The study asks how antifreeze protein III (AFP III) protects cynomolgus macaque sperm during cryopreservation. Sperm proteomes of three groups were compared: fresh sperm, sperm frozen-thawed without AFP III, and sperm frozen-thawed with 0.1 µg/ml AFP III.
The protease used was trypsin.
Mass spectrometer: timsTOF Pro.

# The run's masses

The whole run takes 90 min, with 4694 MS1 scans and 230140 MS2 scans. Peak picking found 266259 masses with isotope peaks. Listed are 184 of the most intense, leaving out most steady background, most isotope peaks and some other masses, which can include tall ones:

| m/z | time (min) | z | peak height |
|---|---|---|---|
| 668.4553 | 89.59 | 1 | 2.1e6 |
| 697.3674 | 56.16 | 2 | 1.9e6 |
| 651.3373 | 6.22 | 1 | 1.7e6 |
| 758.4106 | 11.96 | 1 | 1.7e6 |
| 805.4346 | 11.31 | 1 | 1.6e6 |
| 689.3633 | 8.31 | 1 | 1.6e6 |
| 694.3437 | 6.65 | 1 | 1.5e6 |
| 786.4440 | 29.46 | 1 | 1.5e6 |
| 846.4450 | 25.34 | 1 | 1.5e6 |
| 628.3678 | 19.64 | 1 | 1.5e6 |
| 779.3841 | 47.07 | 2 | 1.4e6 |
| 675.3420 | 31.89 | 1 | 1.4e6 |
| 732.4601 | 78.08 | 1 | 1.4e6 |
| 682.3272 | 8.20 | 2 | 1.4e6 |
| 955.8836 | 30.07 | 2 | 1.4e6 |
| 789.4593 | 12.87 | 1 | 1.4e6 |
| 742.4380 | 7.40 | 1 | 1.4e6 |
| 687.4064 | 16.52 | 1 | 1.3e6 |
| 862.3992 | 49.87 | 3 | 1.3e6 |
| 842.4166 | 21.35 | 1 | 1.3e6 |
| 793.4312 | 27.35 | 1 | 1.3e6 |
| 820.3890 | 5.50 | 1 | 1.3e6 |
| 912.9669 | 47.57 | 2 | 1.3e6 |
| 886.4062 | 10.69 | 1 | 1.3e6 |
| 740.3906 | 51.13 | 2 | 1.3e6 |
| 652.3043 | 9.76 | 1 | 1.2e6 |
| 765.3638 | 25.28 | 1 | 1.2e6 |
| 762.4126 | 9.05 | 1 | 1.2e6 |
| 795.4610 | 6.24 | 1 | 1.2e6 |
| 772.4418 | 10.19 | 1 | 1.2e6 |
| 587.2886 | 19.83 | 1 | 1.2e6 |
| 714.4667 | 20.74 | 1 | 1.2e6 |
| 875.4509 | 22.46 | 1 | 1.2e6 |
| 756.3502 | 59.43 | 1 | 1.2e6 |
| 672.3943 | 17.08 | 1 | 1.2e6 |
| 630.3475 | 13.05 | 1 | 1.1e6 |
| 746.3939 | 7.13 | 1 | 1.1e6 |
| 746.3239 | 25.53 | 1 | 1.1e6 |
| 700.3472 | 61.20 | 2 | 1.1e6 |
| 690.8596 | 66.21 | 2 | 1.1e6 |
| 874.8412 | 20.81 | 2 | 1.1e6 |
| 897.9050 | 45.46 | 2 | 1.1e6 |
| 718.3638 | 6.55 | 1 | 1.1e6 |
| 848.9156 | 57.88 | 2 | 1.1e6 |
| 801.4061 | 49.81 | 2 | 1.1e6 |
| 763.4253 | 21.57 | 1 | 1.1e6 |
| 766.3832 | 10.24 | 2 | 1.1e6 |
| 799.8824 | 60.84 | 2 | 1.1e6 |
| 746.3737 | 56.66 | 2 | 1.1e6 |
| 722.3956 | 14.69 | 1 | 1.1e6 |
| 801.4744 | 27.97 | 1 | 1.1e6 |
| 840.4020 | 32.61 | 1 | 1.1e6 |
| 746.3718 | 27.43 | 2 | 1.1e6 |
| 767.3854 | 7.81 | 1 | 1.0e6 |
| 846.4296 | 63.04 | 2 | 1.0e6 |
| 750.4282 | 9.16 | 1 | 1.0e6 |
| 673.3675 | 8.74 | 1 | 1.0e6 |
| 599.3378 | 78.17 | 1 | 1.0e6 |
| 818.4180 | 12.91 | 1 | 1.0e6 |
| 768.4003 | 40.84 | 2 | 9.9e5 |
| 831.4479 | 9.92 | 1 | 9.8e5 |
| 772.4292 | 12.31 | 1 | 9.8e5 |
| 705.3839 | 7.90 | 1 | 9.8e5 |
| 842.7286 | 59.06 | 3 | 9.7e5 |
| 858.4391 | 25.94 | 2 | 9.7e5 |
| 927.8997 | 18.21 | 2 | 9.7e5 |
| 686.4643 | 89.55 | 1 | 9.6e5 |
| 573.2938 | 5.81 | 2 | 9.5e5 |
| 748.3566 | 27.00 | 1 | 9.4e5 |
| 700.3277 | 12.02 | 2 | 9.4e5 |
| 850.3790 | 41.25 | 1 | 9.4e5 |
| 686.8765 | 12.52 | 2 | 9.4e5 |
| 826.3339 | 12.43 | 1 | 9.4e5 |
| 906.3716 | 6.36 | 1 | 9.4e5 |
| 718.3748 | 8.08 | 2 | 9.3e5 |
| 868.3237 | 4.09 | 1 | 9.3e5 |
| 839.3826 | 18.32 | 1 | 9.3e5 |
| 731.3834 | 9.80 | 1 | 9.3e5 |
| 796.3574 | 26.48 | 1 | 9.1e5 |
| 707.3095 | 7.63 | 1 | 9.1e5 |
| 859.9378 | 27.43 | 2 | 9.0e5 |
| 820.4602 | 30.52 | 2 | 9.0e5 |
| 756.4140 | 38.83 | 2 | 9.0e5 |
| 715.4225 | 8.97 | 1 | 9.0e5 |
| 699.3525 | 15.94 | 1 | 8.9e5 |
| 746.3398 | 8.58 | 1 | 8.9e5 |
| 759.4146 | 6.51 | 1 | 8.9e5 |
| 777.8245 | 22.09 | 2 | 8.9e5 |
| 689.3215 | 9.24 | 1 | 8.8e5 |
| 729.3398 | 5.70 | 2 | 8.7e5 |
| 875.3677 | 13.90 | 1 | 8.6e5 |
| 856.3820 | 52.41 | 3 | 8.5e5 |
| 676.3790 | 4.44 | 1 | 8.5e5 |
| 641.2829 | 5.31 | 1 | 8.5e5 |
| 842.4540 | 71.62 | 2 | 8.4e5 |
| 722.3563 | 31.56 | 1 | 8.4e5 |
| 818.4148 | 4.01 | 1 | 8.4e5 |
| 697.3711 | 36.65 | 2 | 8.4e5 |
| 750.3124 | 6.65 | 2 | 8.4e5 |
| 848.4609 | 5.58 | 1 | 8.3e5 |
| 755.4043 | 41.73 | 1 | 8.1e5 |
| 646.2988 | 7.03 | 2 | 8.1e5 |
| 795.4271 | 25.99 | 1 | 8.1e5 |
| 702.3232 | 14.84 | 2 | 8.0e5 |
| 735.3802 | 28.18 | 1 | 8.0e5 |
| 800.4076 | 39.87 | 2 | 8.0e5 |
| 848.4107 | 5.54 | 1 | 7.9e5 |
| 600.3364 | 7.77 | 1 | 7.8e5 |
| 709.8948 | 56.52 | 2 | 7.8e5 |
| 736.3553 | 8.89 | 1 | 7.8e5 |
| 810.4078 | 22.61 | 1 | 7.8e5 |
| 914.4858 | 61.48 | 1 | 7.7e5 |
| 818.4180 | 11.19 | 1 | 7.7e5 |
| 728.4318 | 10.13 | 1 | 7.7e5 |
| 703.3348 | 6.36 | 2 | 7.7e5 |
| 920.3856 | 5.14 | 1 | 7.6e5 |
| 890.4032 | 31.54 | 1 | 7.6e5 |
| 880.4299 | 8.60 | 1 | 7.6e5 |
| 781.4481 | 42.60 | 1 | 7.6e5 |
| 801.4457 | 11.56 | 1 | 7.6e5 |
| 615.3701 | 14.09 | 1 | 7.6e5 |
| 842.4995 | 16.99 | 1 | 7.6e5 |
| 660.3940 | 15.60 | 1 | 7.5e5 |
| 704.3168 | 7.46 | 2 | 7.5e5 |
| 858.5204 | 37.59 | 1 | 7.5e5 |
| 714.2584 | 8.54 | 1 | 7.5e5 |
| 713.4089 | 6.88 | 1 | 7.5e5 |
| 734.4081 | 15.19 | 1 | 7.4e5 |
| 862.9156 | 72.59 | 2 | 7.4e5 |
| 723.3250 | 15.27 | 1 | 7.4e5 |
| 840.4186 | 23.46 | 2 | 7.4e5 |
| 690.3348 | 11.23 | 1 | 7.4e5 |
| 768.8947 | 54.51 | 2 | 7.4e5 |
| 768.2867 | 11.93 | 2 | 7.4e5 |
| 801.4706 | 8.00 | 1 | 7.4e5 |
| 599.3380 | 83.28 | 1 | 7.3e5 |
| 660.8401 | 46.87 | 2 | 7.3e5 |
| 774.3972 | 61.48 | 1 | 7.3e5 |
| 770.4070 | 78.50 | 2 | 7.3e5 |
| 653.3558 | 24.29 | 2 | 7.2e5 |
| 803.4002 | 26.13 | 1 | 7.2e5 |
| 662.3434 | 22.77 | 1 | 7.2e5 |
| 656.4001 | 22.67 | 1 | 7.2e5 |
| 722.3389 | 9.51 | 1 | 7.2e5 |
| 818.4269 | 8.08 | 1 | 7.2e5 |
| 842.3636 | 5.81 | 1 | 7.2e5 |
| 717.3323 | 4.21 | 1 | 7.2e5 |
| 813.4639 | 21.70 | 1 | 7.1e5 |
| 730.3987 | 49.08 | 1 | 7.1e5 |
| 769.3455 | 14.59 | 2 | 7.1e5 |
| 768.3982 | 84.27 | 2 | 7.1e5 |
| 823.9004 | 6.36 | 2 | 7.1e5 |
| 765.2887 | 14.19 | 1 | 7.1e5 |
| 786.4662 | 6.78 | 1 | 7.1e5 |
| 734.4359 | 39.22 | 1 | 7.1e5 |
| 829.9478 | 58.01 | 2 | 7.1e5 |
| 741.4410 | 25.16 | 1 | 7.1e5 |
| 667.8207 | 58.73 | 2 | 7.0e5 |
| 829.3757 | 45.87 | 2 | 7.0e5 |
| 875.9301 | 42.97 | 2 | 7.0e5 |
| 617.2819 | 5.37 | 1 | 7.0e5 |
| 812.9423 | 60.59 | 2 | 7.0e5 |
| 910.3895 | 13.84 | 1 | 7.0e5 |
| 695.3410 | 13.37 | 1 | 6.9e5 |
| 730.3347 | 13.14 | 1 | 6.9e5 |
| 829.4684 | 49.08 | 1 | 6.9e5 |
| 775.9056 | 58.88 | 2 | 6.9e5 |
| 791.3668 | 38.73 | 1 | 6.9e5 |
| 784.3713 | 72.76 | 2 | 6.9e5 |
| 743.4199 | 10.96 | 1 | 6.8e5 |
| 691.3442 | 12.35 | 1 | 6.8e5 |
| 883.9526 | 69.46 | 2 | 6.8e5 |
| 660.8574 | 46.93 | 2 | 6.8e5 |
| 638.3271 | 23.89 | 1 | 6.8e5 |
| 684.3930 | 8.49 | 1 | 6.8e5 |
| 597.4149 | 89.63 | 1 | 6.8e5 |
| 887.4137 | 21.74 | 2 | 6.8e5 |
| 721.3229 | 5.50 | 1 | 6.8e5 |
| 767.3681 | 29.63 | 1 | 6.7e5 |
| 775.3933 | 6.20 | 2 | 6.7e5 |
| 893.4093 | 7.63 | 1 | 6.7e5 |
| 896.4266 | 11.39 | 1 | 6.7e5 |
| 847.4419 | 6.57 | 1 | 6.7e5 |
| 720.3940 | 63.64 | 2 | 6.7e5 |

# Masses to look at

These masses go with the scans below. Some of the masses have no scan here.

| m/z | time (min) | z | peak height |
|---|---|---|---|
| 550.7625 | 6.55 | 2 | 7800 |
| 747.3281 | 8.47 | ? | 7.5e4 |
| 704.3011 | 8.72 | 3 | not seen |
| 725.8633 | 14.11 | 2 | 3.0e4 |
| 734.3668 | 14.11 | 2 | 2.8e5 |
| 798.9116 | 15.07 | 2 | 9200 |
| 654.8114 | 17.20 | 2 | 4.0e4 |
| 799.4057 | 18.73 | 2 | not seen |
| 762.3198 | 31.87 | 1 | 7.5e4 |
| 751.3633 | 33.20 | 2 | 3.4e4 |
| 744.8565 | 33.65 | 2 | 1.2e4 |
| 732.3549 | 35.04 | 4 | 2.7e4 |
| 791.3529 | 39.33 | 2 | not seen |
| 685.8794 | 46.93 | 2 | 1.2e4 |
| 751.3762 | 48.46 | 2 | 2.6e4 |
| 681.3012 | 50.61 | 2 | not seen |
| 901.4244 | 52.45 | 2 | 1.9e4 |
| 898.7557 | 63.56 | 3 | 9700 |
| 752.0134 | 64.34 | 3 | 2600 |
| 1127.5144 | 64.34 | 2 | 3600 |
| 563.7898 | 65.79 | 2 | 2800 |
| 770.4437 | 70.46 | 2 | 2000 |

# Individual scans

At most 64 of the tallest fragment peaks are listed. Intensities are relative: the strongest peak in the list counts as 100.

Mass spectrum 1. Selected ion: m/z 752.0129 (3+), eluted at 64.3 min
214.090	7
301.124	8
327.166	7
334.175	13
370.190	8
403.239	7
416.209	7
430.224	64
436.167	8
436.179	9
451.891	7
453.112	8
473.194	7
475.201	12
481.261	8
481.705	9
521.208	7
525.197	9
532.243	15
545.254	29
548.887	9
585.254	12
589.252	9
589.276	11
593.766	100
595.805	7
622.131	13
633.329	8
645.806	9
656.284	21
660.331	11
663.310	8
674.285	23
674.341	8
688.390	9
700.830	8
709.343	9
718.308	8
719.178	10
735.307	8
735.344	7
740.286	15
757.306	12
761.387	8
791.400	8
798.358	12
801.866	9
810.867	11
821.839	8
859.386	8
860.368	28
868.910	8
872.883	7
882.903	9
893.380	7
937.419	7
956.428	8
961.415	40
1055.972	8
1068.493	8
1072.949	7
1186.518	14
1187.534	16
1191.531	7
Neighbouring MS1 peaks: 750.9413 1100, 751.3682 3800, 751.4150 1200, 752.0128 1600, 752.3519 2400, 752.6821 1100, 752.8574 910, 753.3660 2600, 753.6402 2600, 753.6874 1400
Top hit: GYIWNYGTLPQTWEDPGEK, probability 90%
What each peak is: y4 at 430.224; y5 at 545.254; y6 at 674.285; y7 at 860.368; y8 at 961.415; y10 at 1186.518; y10^2+ at 593.766; y12^2+ at 700.830; y14^2+ at 810.867; b3 at 334.175; b9 at 1068.493; y6-H2O at 656.284; y10-NH3^2+ at 585.254; y14-H2O^2+ at 801.866; y15-NH3^2+ at 859.386; internal-WN at 301.124; internal-NYGT at 436.179; internal-WNYG at 521.208; internal-PQTWED at 757.306

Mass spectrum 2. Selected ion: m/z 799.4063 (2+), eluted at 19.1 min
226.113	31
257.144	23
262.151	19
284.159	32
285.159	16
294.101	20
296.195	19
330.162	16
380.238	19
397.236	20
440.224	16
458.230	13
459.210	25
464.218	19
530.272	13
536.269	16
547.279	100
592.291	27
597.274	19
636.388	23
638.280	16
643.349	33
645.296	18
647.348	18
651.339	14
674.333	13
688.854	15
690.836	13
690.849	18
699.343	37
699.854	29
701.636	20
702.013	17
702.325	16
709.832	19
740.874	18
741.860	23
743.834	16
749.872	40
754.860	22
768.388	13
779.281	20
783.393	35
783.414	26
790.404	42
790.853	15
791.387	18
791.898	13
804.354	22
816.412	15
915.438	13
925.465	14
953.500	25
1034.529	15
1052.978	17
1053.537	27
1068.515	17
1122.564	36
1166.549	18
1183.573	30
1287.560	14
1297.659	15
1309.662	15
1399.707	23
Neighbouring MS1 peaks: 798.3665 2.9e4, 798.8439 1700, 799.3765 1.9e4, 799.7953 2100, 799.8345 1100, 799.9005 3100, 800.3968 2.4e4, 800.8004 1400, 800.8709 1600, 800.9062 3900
Top hit: VTTLDN[+0.9840]GLHVASQNK, probability 98%
What each peak is: y5 at 547.279; y7 at 783.414; y9 at 953.500; y10 at 1068.515; y11 at 1183.573; y11^2+ at 592.291; y13^2+ at 699.343; y14^2+ at 749.872; b5 at 530.272; b6 at 645.296; b7 at 702.325; b11 at 1122.564; y4-H2O at 458.230; y4-NH3 at 459.210; y11-NH3 at 1166.549; y13-NH3^2+ at 690.836; y14-H2O^2+ at 740.874; b3-H2O at 284.159; b4-H2O at 397.236; b10-NH3 at 1034.529; a7 at 674.333; precursor-H2O^2+ at 790.404; internal-TLD at 330.162

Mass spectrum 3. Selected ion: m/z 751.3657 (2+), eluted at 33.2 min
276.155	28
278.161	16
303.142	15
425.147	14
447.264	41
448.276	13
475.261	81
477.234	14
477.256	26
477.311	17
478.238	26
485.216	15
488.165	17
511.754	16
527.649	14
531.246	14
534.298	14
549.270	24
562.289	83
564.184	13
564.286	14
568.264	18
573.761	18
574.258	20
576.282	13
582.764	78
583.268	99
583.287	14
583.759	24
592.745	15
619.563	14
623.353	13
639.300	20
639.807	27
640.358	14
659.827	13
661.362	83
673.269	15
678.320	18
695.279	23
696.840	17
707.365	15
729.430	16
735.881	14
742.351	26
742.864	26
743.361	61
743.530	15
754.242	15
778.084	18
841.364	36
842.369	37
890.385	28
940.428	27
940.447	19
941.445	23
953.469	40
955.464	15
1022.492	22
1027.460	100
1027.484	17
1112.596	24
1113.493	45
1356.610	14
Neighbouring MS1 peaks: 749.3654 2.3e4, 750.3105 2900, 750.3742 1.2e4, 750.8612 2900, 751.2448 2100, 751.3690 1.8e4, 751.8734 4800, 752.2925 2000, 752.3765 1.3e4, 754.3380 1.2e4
Top hit: [-18.0106]-EILHSVYEC[+57.0215]IEK, probability 70%
What each peak is: y2 at 276.155; y4 at 549.270; y5 at 678.320; y6 at 841.364; y7 at 940.447; y8 at 1027.484; y9^2+ at 582.764; y10^2+ at 639.300; b4 at 475.261; b5 at 562.289; b6 at 661.362; b8 at 953.469; b8^2+ at 477.234; b9 at 1113.493; y4-H2O at 531.246; y9-H2O^2+ at 573.761; y9-NH3^2+ at 574.258; a4 at 447.264; a5 at 534.298; precursor-H2O^2+ at 742.351; precursor-NH3^2+ at 742.864; y9^2+ iso1 at 583.268; y10^2+ iso1 at 639.807; y6 iso1 at 842.369

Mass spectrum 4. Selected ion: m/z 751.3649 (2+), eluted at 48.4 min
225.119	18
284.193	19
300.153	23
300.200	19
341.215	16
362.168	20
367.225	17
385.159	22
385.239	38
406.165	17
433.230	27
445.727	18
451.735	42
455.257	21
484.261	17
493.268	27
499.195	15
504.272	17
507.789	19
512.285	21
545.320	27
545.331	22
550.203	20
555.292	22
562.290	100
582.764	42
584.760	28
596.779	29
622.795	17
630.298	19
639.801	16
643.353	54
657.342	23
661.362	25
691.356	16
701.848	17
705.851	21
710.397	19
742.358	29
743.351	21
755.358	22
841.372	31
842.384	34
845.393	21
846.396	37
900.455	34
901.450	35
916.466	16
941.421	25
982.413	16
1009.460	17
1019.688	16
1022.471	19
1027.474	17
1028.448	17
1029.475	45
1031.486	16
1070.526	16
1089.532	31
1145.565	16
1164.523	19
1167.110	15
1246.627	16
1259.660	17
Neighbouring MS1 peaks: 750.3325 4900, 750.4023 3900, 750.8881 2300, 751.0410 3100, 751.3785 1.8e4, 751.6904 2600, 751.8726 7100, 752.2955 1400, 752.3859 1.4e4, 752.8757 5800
Top hit: unassigned

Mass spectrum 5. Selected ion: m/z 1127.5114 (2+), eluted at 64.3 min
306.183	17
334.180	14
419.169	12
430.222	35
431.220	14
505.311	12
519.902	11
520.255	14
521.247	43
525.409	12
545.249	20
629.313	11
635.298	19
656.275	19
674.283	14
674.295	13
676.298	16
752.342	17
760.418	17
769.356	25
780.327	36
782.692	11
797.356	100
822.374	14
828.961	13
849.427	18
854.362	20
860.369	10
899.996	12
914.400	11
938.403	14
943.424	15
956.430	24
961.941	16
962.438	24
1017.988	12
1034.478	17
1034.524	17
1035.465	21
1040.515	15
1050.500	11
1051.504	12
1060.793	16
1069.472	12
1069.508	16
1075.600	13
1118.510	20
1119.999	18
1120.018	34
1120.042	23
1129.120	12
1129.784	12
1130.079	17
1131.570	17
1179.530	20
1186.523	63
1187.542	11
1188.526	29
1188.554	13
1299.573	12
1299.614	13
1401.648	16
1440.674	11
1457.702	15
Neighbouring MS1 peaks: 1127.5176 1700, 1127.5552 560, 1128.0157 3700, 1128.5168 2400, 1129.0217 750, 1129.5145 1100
The same neutral mass as scan 1, in a different charge state and at about the same time. Recurring here: scan 1's b3, y4, y5, y6, y7 and y10.
Top hit: GYIWNYGTLPQTWEDPGEK, probability 99%
What each peak is: y4 at 430.222; y5 at 545.249; y6 at 674.295; y7 at 860.369; y10 at 1186.523; y11 at 1299.614; y13 at 1457.702; b3 at 334.180; b4 at 520.255; b6 at 797.356; b7 at 854.362; y6-H2O at 656.275; y8-H2O at 943.424; y13-NH3 at 1440.674; b6-NH3 at 780.327; b8-NH3 at 938.403; b9-H2O at 1050.500; b9-NH3 at 1051.504; a3 at 306.183; a6 at 769.356; precursor-H2O^2+ at 1118.510

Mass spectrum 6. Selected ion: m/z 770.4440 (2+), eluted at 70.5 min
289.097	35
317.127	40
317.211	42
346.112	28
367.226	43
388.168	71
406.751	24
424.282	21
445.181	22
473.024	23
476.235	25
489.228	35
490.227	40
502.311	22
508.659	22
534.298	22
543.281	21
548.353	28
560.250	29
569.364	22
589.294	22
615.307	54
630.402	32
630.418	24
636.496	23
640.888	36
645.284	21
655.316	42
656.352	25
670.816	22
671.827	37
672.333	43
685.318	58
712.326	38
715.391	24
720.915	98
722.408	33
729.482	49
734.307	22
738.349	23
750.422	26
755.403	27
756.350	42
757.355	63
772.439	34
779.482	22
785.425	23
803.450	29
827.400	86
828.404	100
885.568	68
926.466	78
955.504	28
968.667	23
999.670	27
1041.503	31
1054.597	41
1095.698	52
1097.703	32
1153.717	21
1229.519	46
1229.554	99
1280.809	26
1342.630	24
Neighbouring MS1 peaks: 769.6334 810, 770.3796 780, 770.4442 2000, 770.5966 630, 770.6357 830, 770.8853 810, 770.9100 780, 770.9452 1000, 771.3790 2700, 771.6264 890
Top hit: VC[+57.0215]GAGPIGVVSLLVAK, probability 99%
What each peak is: y3 at 317.211; y6 at 630.418; y7 at 729.482; y9 at 885.568; y11 at 1095.698; y11^2+ at 548.353; y14 at 1280.809; y14^2+ at 640.888; y15^2+ at 720.915; b3 at 317.127; b4 at 388.168; b5 at 445.181; b7 at 655.316; b8 at 712.326

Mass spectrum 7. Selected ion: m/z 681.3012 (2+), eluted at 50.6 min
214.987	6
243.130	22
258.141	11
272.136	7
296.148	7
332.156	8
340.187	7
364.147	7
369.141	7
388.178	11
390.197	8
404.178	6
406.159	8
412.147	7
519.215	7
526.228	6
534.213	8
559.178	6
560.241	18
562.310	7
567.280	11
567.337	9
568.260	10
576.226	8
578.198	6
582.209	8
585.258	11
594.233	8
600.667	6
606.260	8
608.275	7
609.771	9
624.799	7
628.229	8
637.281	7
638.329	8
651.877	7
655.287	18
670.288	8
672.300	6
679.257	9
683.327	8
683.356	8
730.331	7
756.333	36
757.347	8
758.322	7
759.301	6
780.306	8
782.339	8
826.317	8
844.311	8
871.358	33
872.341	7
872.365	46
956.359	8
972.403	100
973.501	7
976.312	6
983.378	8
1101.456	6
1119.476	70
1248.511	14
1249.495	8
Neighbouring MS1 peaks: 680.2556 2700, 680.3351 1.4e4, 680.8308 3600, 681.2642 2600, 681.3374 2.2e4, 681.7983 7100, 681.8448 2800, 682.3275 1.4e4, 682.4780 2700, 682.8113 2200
Top hit: LEFTDTSYEEK, probability 99%
What each peak is: y4 at 568.260; y5 at 655.287; y6 at 756.333; y7 at 871.358; y8 at 972.403; y9 at 1119.476; y9^2+ at 560.241; y10 at 1248.511; b2 at 243.130; b3 at 390.197; b5 at 606.260; y2-H2O at 258.141; y5-H2O at 637.281; y9-H2O at 1101.456; precursor-H2O^2+ at 672.300; internal-FTD at 364.147

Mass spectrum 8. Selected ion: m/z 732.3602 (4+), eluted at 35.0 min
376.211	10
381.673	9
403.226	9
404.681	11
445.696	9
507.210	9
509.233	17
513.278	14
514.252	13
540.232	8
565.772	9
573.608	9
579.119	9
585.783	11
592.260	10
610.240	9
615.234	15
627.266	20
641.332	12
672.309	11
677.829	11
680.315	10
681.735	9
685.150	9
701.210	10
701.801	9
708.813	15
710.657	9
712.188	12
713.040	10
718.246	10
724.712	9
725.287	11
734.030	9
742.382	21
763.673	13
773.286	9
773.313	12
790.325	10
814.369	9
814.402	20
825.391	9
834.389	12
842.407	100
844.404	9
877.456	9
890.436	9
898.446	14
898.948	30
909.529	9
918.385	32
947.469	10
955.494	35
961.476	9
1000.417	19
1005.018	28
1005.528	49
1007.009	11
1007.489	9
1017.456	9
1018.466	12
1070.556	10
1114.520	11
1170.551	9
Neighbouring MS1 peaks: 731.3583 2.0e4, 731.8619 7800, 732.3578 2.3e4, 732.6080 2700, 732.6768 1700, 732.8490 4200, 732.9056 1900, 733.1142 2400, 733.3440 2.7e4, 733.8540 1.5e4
Top hit: SQAPENYQVLLGNTQLYHQTQHTQK, probability 90%
What each peak is: y3 at 376.211; y4 at 513.278; y5 at 641.332; y6 at 742.382; y8 at 1007.489; y9 at 1170.551; y9^2+ at 585.783; y14^2+ at 842.407; y15^2+ at 898.948; y16^2+ at 955.494; y17^2+ at 1005.018; y18^3+ at 713.040; b6 at 627.266; b7 at 790.325; b8 at 918.385; b9 at 1017.456; y15-NH3^2+ at 890.436; b6-NH3 at 610.240; b7-NH3 at 773.313; b9-NH3 at 1000.417; y17^2+ iso1 at 1005.528

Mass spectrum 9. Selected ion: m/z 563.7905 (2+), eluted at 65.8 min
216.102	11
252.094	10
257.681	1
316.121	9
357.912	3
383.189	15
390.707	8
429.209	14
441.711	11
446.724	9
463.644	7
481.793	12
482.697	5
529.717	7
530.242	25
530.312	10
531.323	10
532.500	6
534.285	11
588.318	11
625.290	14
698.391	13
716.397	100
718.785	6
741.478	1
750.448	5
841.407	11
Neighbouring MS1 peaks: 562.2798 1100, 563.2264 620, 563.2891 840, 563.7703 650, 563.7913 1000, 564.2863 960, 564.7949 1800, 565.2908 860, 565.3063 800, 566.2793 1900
Top hit: unidentified

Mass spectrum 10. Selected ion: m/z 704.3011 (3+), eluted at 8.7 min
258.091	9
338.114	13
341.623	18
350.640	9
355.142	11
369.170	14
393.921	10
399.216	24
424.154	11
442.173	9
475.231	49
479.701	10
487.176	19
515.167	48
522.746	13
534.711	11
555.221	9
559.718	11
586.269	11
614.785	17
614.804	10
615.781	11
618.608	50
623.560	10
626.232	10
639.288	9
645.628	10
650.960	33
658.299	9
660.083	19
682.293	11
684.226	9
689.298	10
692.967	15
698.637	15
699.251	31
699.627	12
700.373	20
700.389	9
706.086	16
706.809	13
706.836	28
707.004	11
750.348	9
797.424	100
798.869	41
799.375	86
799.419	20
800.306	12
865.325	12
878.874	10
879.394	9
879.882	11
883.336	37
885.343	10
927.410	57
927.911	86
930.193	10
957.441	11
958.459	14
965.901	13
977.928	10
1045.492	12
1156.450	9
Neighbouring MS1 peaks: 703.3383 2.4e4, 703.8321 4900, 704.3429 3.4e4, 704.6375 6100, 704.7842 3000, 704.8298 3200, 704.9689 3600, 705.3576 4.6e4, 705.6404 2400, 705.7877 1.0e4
Top hit: C[+57.0215]PPC[+57.0215]PSPSPSSC[+57.0215]PPKPC[+57.0215]AK, probability 99%
What each peak is: y4 at 475.231; y6 at 700.373; y7 at 797.424; y7^2+ at 399.216; y8 at 957.441; y9^2+ at 522.746; y11^2+ at 614.785; y12^2+ at 658.299; y13^2+ at 706.836; y14^2+ at 750.348; y15^2+ at 798.869; y16^2+ at 878.874; y17^2+ at 927.410; y17^3+ at 618.608; y18^3+ at 650.960; b2 at 258.091; b3 at 355.142; b4 at 515.167; b6 at 699.251; b8 at 883.336; b8-H2O at 865.325; a4 at 487.176; precursor-NH3^3+ at 698.637; internal-PSPS at 369.170; internal-PC[+57.0215]PS at 442.173; y17^2+ iso1 at 927.911

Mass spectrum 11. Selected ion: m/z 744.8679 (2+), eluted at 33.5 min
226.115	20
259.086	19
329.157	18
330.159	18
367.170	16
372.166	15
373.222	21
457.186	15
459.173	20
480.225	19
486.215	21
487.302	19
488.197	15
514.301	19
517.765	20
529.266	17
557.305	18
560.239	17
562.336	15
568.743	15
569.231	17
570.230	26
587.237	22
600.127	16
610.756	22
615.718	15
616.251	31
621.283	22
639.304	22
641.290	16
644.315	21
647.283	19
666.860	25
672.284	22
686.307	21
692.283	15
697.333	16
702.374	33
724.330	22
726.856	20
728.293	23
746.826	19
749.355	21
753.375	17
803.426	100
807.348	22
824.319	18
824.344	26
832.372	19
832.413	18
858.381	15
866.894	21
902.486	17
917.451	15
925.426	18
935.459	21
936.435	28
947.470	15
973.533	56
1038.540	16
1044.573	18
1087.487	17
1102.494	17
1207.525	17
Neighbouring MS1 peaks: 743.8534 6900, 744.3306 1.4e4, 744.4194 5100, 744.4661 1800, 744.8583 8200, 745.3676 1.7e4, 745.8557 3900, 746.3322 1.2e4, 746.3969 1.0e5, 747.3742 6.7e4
Top hit: EEWAAVTLQSQAR, probability 90%
What each peak is: y6 at 702.374; y7 at 803.426; y8 at 902.486; y9 at 973.533; y10 at 1044.573; b2 at 259.086; b5 at 587.237; b6 at 686.307; b5-H2O at 569.231

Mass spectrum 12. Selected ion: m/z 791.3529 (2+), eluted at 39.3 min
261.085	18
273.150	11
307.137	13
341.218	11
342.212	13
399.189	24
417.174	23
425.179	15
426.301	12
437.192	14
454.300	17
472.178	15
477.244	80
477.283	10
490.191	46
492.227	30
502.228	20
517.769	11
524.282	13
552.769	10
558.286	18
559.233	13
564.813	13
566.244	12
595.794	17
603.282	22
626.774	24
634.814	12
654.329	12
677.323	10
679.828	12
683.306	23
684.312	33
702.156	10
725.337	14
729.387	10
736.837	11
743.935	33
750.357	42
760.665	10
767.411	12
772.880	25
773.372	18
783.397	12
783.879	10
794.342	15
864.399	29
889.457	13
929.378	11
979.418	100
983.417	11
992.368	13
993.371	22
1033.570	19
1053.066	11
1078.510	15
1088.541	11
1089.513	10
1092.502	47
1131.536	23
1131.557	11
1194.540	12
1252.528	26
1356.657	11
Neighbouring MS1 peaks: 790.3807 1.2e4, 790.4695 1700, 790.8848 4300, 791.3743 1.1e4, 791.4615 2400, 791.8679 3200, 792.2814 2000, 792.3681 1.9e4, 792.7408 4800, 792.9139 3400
Top hit: SELC[+57.0215]LDNC[+57.0215]IGIC[+57.0215]K, probability 99%
What each peak is: y2 at 307.137; y4 at 477.244; y6 at 750.357; y7 at 864.399; y8 at 979.418; y9 at 1092.502; y10 at 1252.528; y10^2+ at 626.774; y11^2+ at 683.306; b4 at 490.191; b5 at 603.282; b8 at 992.368; b4-H2O at 472.178; internal-LC[+57.0215]LD at 502.228

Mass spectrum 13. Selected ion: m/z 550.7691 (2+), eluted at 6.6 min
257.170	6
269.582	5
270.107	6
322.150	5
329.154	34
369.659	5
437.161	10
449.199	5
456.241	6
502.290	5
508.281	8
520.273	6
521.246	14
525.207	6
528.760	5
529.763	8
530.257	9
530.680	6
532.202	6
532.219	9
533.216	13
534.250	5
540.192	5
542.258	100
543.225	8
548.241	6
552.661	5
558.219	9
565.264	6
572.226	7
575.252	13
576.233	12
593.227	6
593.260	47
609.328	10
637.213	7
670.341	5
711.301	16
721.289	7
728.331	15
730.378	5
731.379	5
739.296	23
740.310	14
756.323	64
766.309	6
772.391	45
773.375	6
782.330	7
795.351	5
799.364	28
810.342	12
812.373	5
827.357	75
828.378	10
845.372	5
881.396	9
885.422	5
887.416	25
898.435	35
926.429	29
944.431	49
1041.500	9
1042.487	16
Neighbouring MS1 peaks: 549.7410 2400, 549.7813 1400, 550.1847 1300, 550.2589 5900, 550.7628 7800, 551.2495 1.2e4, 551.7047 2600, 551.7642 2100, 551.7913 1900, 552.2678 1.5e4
Top hit: RGDYTYAVR, probability 99%
What each peak is: y4 at 508.281; y5 at 609.328; y6 at 772.391; y7 at 887.416; y8 at 944.431; b3 at 329.154; b5 at 593.260; b6 at 756.323; b7 at 827.357; b8 at 926.429; b5-H2O at 575.252; b5-NH3 at 576.233; b6-NH3 at 739.296; b6-H2O^2+ at 369.659; b7-NH3 at 810.342; a5 at 565.264; a6 at 728.331; a7 at 799.364; a8 at 898.435; precursor-NH3^2+ at 542.258; internal-GDYT at 437.161

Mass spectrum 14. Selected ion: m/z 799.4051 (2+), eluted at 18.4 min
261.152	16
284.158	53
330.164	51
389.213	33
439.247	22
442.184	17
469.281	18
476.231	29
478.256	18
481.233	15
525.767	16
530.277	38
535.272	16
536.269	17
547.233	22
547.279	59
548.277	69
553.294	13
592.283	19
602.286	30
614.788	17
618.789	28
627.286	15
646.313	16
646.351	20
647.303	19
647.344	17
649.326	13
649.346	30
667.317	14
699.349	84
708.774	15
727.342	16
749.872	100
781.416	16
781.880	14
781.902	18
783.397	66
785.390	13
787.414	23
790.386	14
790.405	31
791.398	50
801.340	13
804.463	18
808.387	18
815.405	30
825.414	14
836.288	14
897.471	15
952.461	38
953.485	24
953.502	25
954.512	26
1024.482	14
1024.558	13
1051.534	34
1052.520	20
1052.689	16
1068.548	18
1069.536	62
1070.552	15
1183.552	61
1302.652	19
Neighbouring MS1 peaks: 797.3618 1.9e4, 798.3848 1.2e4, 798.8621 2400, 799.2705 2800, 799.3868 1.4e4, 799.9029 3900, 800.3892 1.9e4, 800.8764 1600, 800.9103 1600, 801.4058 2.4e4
Same precursor as scan 2. Recurring here: scan 2's b5, y5, y7, y9, y11, y11^2+, y13^2+ and y14^2+.
Top hit: VTTLDN[+0.9840]GLHVASQNK, probability 95%
What each peak is: y2 at 261.152; y3 at 389.213; y5 at 547.279; y6 at 646.351; y7 at 783.397; y9 at 953.502; y10 at 1068.548; y11 at 1183.552; y11^2+ at 592.283; y13^2+ at 699.349; y14^2+ at 749.872; b5 at 530.277; b8 at 815.405; b9 at 952.461; b10 at 1051.534; y10-H2O^2+ at 525.767; b3-H2O at 284.158; b6-H2O at 627.286; a8 at 787.414; precursor-H2O^2+ at 790.405; internal-TLD at 330.164; y9 iso1 at 954.512

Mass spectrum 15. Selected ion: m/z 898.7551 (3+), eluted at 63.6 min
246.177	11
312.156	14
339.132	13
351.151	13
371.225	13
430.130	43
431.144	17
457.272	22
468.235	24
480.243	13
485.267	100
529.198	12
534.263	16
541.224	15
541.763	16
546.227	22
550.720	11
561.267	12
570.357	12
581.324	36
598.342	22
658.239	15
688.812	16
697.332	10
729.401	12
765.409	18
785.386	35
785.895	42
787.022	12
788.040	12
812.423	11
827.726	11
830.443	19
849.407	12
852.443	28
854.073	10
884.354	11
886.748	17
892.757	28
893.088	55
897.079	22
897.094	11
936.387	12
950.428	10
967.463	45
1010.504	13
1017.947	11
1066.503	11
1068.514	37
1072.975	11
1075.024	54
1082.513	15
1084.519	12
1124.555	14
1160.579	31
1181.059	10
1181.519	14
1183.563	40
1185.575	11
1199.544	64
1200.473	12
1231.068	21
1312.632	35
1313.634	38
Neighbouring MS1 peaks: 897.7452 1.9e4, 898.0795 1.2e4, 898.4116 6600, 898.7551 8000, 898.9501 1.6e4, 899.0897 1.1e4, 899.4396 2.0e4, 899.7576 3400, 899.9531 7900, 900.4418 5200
Top hit: QSC[+57.0215]AVENFYVLTVTGQSLYHYSK, probability 90%
What each peak is: y4 at 534.263; y5 at 697.332; y9 at 1082.513; y9^2+ at 541.763; y10 at 1183.563; y17^2+ at 1010.504; y18^2+ at 1075.024; y19^2+ at 1124.555; b5 at 546.227; b8 at 936.387; b21^2+ at 1231.068; y18-NH3^2+ at 1066.503; b4-NH3 at 430.130; b5-NH3 at 529.198; b6-NH3 at 658.239; precursor-H2O^3+ at 892.757; precursor-NH3^3+ at 893.088

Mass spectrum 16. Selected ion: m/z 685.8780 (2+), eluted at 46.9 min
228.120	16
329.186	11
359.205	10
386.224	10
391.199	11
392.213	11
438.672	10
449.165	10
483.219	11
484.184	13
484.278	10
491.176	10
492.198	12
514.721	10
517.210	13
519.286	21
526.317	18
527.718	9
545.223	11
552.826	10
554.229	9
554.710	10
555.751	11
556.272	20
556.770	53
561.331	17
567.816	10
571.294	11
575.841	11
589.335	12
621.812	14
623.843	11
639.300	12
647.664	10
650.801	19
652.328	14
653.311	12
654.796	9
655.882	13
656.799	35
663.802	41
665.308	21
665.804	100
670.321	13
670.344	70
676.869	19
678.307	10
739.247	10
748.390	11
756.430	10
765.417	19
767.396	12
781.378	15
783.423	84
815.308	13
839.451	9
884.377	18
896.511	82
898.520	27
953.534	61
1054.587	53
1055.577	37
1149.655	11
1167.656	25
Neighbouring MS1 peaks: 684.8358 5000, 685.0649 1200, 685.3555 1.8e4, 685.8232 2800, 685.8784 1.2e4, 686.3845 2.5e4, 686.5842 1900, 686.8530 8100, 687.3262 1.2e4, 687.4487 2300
Top hit: KQNLGELIGTLNA, probability 99%
What each peak is: b4 at 484.278; b6 at 670.344; b7 at 783.423; b7^2+ at 392.213; b8 at 896.511; b9 at 953.534; b10 at 1054.587; b11 at 1167.656; y6-NH3 at 571.294; b6-H2O at 652.328; b6-NH3 at 653.311; b7-H2O at 765.417; b10-NH3^2+ at 519.286; b11-H2O at 1149.655; precursor-H2O^2+ at 676.869

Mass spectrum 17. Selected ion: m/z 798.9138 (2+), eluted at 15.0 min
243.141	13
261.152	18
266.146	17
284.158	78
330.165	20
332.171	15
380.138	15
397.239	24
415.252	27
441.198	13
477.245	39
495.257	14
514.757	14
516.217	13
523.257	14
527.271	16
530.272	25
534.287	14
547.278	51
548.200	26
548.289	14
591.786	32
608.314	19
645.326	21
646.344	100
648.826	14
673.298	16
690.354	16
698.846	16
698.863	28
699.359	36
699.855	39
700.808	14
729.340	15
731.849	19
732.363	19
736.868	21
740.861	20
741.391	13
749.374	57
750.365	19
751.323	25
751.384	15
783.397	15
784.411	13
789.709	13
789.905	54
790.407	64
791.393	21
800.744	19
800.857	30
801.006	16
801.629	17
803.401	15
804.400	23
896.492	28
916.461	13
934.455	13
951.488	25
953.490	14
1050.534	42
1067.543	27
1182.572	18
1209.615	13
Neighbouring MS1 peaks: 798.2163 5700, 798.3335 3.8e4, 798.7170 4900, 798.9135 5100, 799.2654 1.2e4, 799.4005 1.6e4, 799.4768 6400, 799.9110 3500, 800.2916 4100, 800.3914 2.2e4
Relative to scan 14, the neutral mass is about 0.98 Da lighter. The peaks in common include that scan's b5, y2, y5, y6, y7 and y9. Shifted by that mass, divided by the ion's charge: that scan's b9 to 951.488, y10 to 1067.543, y11 to 1182.572, y11^2+ to 591.786, y13^2+ to 698.863.
Top hit: VTTLDNGLHVASQNK, probability 99%
What each peak is: y2 at 261.152; y5 at 547.278; y6 at 646.344; y7 at 783.397; y8 at 896.492; y9 at 953.490; y10 at 1067.543; y10^2+ at 534.287; y11 at 1182.572; y11^2+ at 591.786; y13^2+ at 698.863; y14^2+ at 749.374; b4 at 415.252; b5 at 530.272; b9 at 951.488; y2-H2O at 243.141; y10-NH3 at 1050.534; y13-NH3^2+ at 690.354; y14-NH3^2+ at 740.861; b3-H2O at 284.158; b4-H2O at 397.239; b9-NH3 at 934.455; precursor-H2O^2+ at 789.905; precursor-NH3^2+ at 790.407; internal-TLD at 330.165; y13^2+ iso1 at 699.359; y13^2+ iso2 at 699.855

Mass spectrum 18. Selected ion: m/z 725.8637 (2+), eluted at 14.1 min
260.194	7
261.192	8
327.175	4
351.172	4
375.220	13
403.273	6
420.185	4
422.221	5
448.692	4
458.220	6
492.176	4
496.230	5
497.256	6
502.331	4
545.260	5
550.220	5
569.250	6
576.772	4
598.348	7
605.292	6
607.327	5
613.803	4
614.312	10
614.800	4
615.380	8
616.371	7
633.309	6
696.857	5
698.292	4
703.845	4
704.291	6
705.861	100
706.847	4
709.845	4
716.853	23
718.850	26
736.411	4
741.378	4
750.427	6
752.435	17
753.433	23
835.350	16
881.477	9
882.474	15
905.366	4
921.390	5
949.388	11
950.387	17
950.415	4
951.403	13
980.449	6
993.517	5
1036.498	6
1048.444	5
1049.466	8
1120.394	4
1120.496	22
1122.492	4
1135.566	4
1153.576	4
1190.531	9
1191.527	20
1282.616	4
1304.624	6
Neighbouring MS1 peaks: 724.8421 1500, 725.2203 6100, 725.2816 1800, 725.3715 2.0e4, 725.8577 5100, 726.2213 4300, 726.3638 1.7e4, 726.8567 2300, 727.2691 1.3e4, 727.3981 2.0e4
Top hit: EITDQ[-17.0265]EHNVAALK, probability 35%
What each peak is: y2 at 260.194; y6 at 615.380; y7 at 752.435; y8 at 881.477; b8 at 950.387; b9 at 1049.466; b10 at 1120.496; b11 at 1191.527; b12 at 1304.624; y6-NH3 at 598.348; y10-H2O^2+ at 545.260; precursor-H2O^2+ at 716.853

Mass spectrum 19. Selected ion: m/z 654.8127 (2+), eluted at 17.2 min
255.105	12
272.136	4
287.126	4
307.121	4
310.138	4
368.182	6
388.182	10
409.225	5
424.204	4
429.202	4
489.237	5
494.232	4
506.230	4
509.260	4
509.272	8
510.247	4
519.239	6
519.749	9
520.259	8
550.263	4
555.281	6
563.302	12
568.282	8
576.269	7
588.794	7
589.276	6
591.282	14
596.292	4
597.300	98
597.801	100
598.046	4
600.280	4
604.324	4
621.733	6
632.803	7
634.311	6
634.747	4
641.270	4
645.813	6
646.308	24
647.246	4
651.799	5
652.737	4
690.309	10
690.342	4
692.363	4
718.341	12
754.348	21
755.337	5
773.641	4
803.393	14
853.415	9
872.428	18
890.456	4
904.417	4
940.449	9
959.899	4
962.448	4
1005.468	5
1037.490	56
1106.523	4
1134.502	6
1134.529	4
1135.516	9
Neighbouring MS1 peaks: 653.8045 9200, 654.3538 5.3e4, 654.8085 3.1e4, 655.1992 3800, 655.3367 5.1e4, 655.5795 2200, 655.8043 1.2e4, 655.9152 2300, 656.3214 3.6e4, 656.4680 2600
Top hit: DRPSVYWTER, probability 99%
What each peak is: y4 at 591.282; y5 at 754.348; y6 at 853.415; y7 at 940.449; y8 at 1037.490; y9^2+ at 597.300; b2 at 272.136; b5 at 555.281; b6 at 718.341; b7 at 904.417; b8 at 1005.468; b9 at 1134.529; y3-NH3 at 388.182; y8-H2O^2+ at 510.247; y9-NH3^2+ at 588.794; b2-NH3 at 255.105; b8-H2O^2+ at 494.232; precursor-H2O^2+ at 645.813; precursor-NH3^2+ at 646.308; internal-VYWT at 550.263; y9^2+ iso1 at 597.801

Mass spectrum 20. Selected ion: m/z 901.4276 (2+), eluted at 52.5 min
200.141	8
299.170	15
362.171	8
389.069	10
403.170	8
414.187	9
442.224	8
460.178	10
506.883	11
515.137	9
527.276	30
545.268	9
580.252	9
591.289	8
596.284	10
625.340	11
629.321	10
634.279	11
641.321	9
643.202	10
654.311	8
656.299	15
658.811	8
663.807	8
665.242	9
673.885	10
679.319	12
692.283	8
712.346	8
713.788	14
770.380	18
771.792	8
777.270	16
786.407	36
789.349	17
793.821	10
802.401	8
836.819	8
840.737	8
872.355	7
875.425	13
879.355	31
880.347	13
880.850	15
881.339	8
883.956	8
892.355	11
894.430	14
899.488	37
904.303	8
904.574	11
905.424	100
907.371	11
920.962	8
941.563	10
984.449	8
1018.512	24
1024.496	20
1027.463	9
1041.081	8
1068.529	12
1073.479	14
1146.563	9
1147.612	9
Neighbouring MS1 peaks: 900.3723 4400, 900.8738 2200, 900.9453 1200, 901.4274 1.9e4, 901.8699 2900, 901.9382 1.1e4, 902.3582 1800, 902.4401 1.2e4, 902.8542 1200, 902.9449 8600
Top hit: unidentified

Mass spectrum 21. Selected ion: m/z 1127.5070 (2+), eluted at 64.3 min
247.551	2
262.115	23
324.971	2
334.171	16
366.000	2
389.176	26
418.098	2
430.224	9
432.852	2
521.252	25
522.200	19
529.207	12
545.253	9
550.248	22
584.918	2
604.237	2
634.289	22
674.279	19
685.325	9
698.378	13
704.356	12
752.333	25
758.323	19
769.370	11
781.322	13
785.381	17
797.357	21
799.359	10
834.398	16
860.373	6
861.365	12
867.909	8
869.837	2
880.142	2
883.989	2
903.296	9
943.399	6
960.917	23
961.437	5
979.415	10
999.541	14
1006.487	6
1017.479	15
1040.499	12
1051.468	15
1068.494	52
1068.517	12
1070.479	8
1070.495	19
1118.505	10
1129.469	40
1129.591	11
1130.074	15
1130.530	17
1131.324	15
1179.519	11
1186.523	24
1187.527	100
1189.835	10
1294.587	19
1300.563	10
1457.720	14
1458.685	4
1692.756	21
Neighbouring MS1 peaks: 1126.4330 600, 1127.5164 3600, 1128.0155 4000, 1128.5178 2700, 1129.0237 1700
The same precursor as scan 5 and at about the same time. The peaks in common include that scan's b3, b6, y4, y5, y7, y10 and y13.
Top hit: GYIWNYGTLPQTWEDPGEK, probability 99%
What each peak is: y4 at 430.224; y5 at 545.253; y7 at 860.373; y8 at 961.437; y10 at 1186.523; y13 at 1457.720; y15^2+ at 867.909; y16^2+ at 960.917; y17^2+ at 1017.479; b3 at 334.171; b5 at 634.289; b6 at 797.357; b9 at 1068.517; y8-H2O at 943.399; b9-NH3 at 1051.468; b14-NH3 at 1692.756; precursor-H2O^2+ at 1118.505

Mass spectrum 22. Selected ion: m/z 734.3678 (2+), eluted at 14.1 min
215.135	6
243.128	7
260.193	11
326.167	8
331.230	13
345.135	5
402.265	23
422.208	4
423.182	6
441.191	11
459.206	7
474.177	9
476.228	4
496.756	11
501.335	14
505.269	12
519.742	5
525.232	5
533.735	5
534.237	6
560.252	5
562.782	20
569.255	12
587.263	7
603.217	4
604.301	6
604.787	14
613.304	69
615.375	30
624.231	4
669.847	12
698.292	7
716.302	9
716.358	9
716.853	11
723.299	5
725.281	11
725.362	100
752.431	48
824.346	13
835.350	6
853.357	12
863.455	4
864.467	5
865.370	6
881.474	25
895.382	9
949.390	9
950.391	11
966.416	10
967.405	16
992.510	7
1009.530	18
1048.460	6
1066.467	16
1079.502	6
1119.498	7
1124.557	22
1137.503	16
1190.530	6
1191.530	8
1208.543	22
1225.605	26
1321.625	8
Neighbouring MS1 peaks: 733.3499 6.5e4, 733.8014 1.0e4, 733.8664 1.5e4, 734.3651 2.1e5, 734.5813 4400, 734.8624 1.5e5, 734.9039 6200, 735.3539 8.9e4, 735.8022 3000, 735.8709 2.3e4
Top hit: EITDQEHNVAALK, probability 99%
What each peak is: y2 at 260.193; y3 at 331.230; y4 at 402.265; y5 at 501.335; y6 at 615.375; y7 at 752.431; y8 at 881.474; y9 at 1009.530; y9^2+ at 505.269; y10 at 1124.557; y10^2+ at 562.782; y11 at 1225.605; y11^2+ at 613.304; y12^2+ at 669.847; b2 at 243.128; b4 at 459.206; b5 at 587.263; b6 at 716.302; b7 at 853.357; b8 at 967.405; b9 at 1066.467; b9^2+ at 533.735; b10 at 1137.503; b10^2+ at 569.255; b11 at 1208.543; b12 at 1321.625; y8-H2O at 863.455; y9-NH3 at 992.510; y9-NH3^2+ at 496.756; y11-H2O^2+ at 604.301; y11-NH3^2+ at 604.787; b3-H2O at 326.167; b4-H2O at 441.191; b6-H2O at 698.292; b7-H2O at 835.350; b8-H2O at 949.390; b9-H2O at 1048.460; b10-H2O at 1119.498; b10-H2O^2+ at 560.252; b11-H2O at 1190.530; a2 at 215.135; precursor-H2O^2+ at 725.362; internal-TDQ at 345.135; internal-HNVA at 422.208; internal-TDQE at 474.177; b9^2+ iso1 at 534.237; b8-H2O iso1 at 950.391; b11-H2O iso1 at 1191.530

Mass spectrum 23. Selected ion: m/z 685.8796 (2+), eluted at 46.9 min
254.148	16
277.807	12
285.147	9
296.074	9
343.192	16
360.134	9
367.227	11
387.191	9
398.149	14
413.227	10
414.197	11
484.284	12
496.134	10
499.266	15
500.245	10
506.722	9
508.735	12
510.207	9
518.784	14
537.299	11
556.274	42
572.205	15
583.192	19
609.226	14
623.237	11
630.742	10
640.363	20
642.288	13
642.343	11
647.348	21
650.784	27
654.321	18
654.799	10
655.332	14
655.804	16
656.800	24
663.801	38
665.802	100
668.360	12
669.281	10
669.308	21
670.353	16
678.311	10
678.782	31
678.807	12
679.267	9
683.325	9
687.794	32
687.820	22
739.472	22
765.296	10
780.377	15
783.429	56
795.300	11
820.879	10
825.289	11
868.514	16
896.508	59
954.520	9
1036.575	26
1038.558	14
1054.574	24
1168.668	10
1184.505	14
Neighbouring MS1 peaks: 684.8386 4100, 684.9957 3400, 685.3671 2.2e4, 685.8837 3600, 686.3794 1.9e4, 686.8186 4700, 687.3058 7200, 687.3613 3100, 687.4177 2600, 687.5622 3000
The same precursor as scan 16 and at about the same time. Shared peaks include scan 16's b4, b6, b7, b8 and b10.
Top hit: KQNLGELIGTLNA, probability 70%
What each peak is: b4 at 484.284; b6 at 670.353; b7 at 783.429; b8 at 896.508; b10 at 1054.574; b10-H2O at 1036.575; b10-H2O^2+ at 518.784; a8 at 868.514

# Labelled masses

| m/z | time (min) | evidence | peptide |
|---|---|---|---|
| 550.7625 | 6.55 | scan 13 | RGDYTYAVR |
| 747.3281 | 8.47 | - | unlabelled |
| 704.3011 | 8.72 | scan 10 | C[+57.0215]PPC[+57.0215]PSPSPSSC[+57.0215]PPKPC[+57.0215]AK |
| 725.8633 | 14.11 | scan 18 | EITDQ[-17.0265]EHNVAALK (only a guess) |
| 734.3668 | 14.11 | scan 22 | EITDQEHNVAALK |
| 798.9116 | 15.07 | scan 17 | VTTLDNGLHVASQNK |
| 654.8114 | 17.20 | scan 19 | DRPSVYWTER |
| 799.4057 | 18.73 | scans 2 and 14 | VTTLDN[+0.9840]GLHVASQNK |
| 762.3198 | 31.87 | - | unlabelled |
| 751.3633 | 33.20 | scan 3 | [-18.0106]-EILHSVYEC[+57.0215]IEK (uncertain) |
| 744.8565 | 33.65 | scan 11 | EEWAAVTLQSQAR |
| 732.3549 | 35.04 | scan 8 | SQAPENYQVLLGNTQLYHQTQHTQK |
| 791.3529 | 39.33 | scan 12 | SELC[+57.0215]LDNC[+57.0215]IGIC[+57.0215]K |
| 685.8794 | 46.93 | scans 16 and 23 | KQNLGELIGTLNA |
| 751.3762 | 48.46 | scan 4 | unlabelled |
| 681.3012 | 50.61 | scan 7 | LEFTDTSYEEK |
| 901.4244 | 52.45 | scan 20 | unlabelled |
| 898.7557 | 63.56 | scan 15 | QSC[+57.0215]AVENFYVLTVTGQSLYHYSK |
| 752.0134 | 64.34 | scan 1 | GYIWNYGTLPQTWEDPGEK |
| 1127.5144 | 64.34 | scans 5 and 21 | GYIWNYGTLPQTWEDPGEK |
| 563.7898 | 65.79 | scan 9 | unlabelled |
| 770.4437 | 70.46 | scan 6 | VC[+57.0215]GAGPIGVVSLLVAK |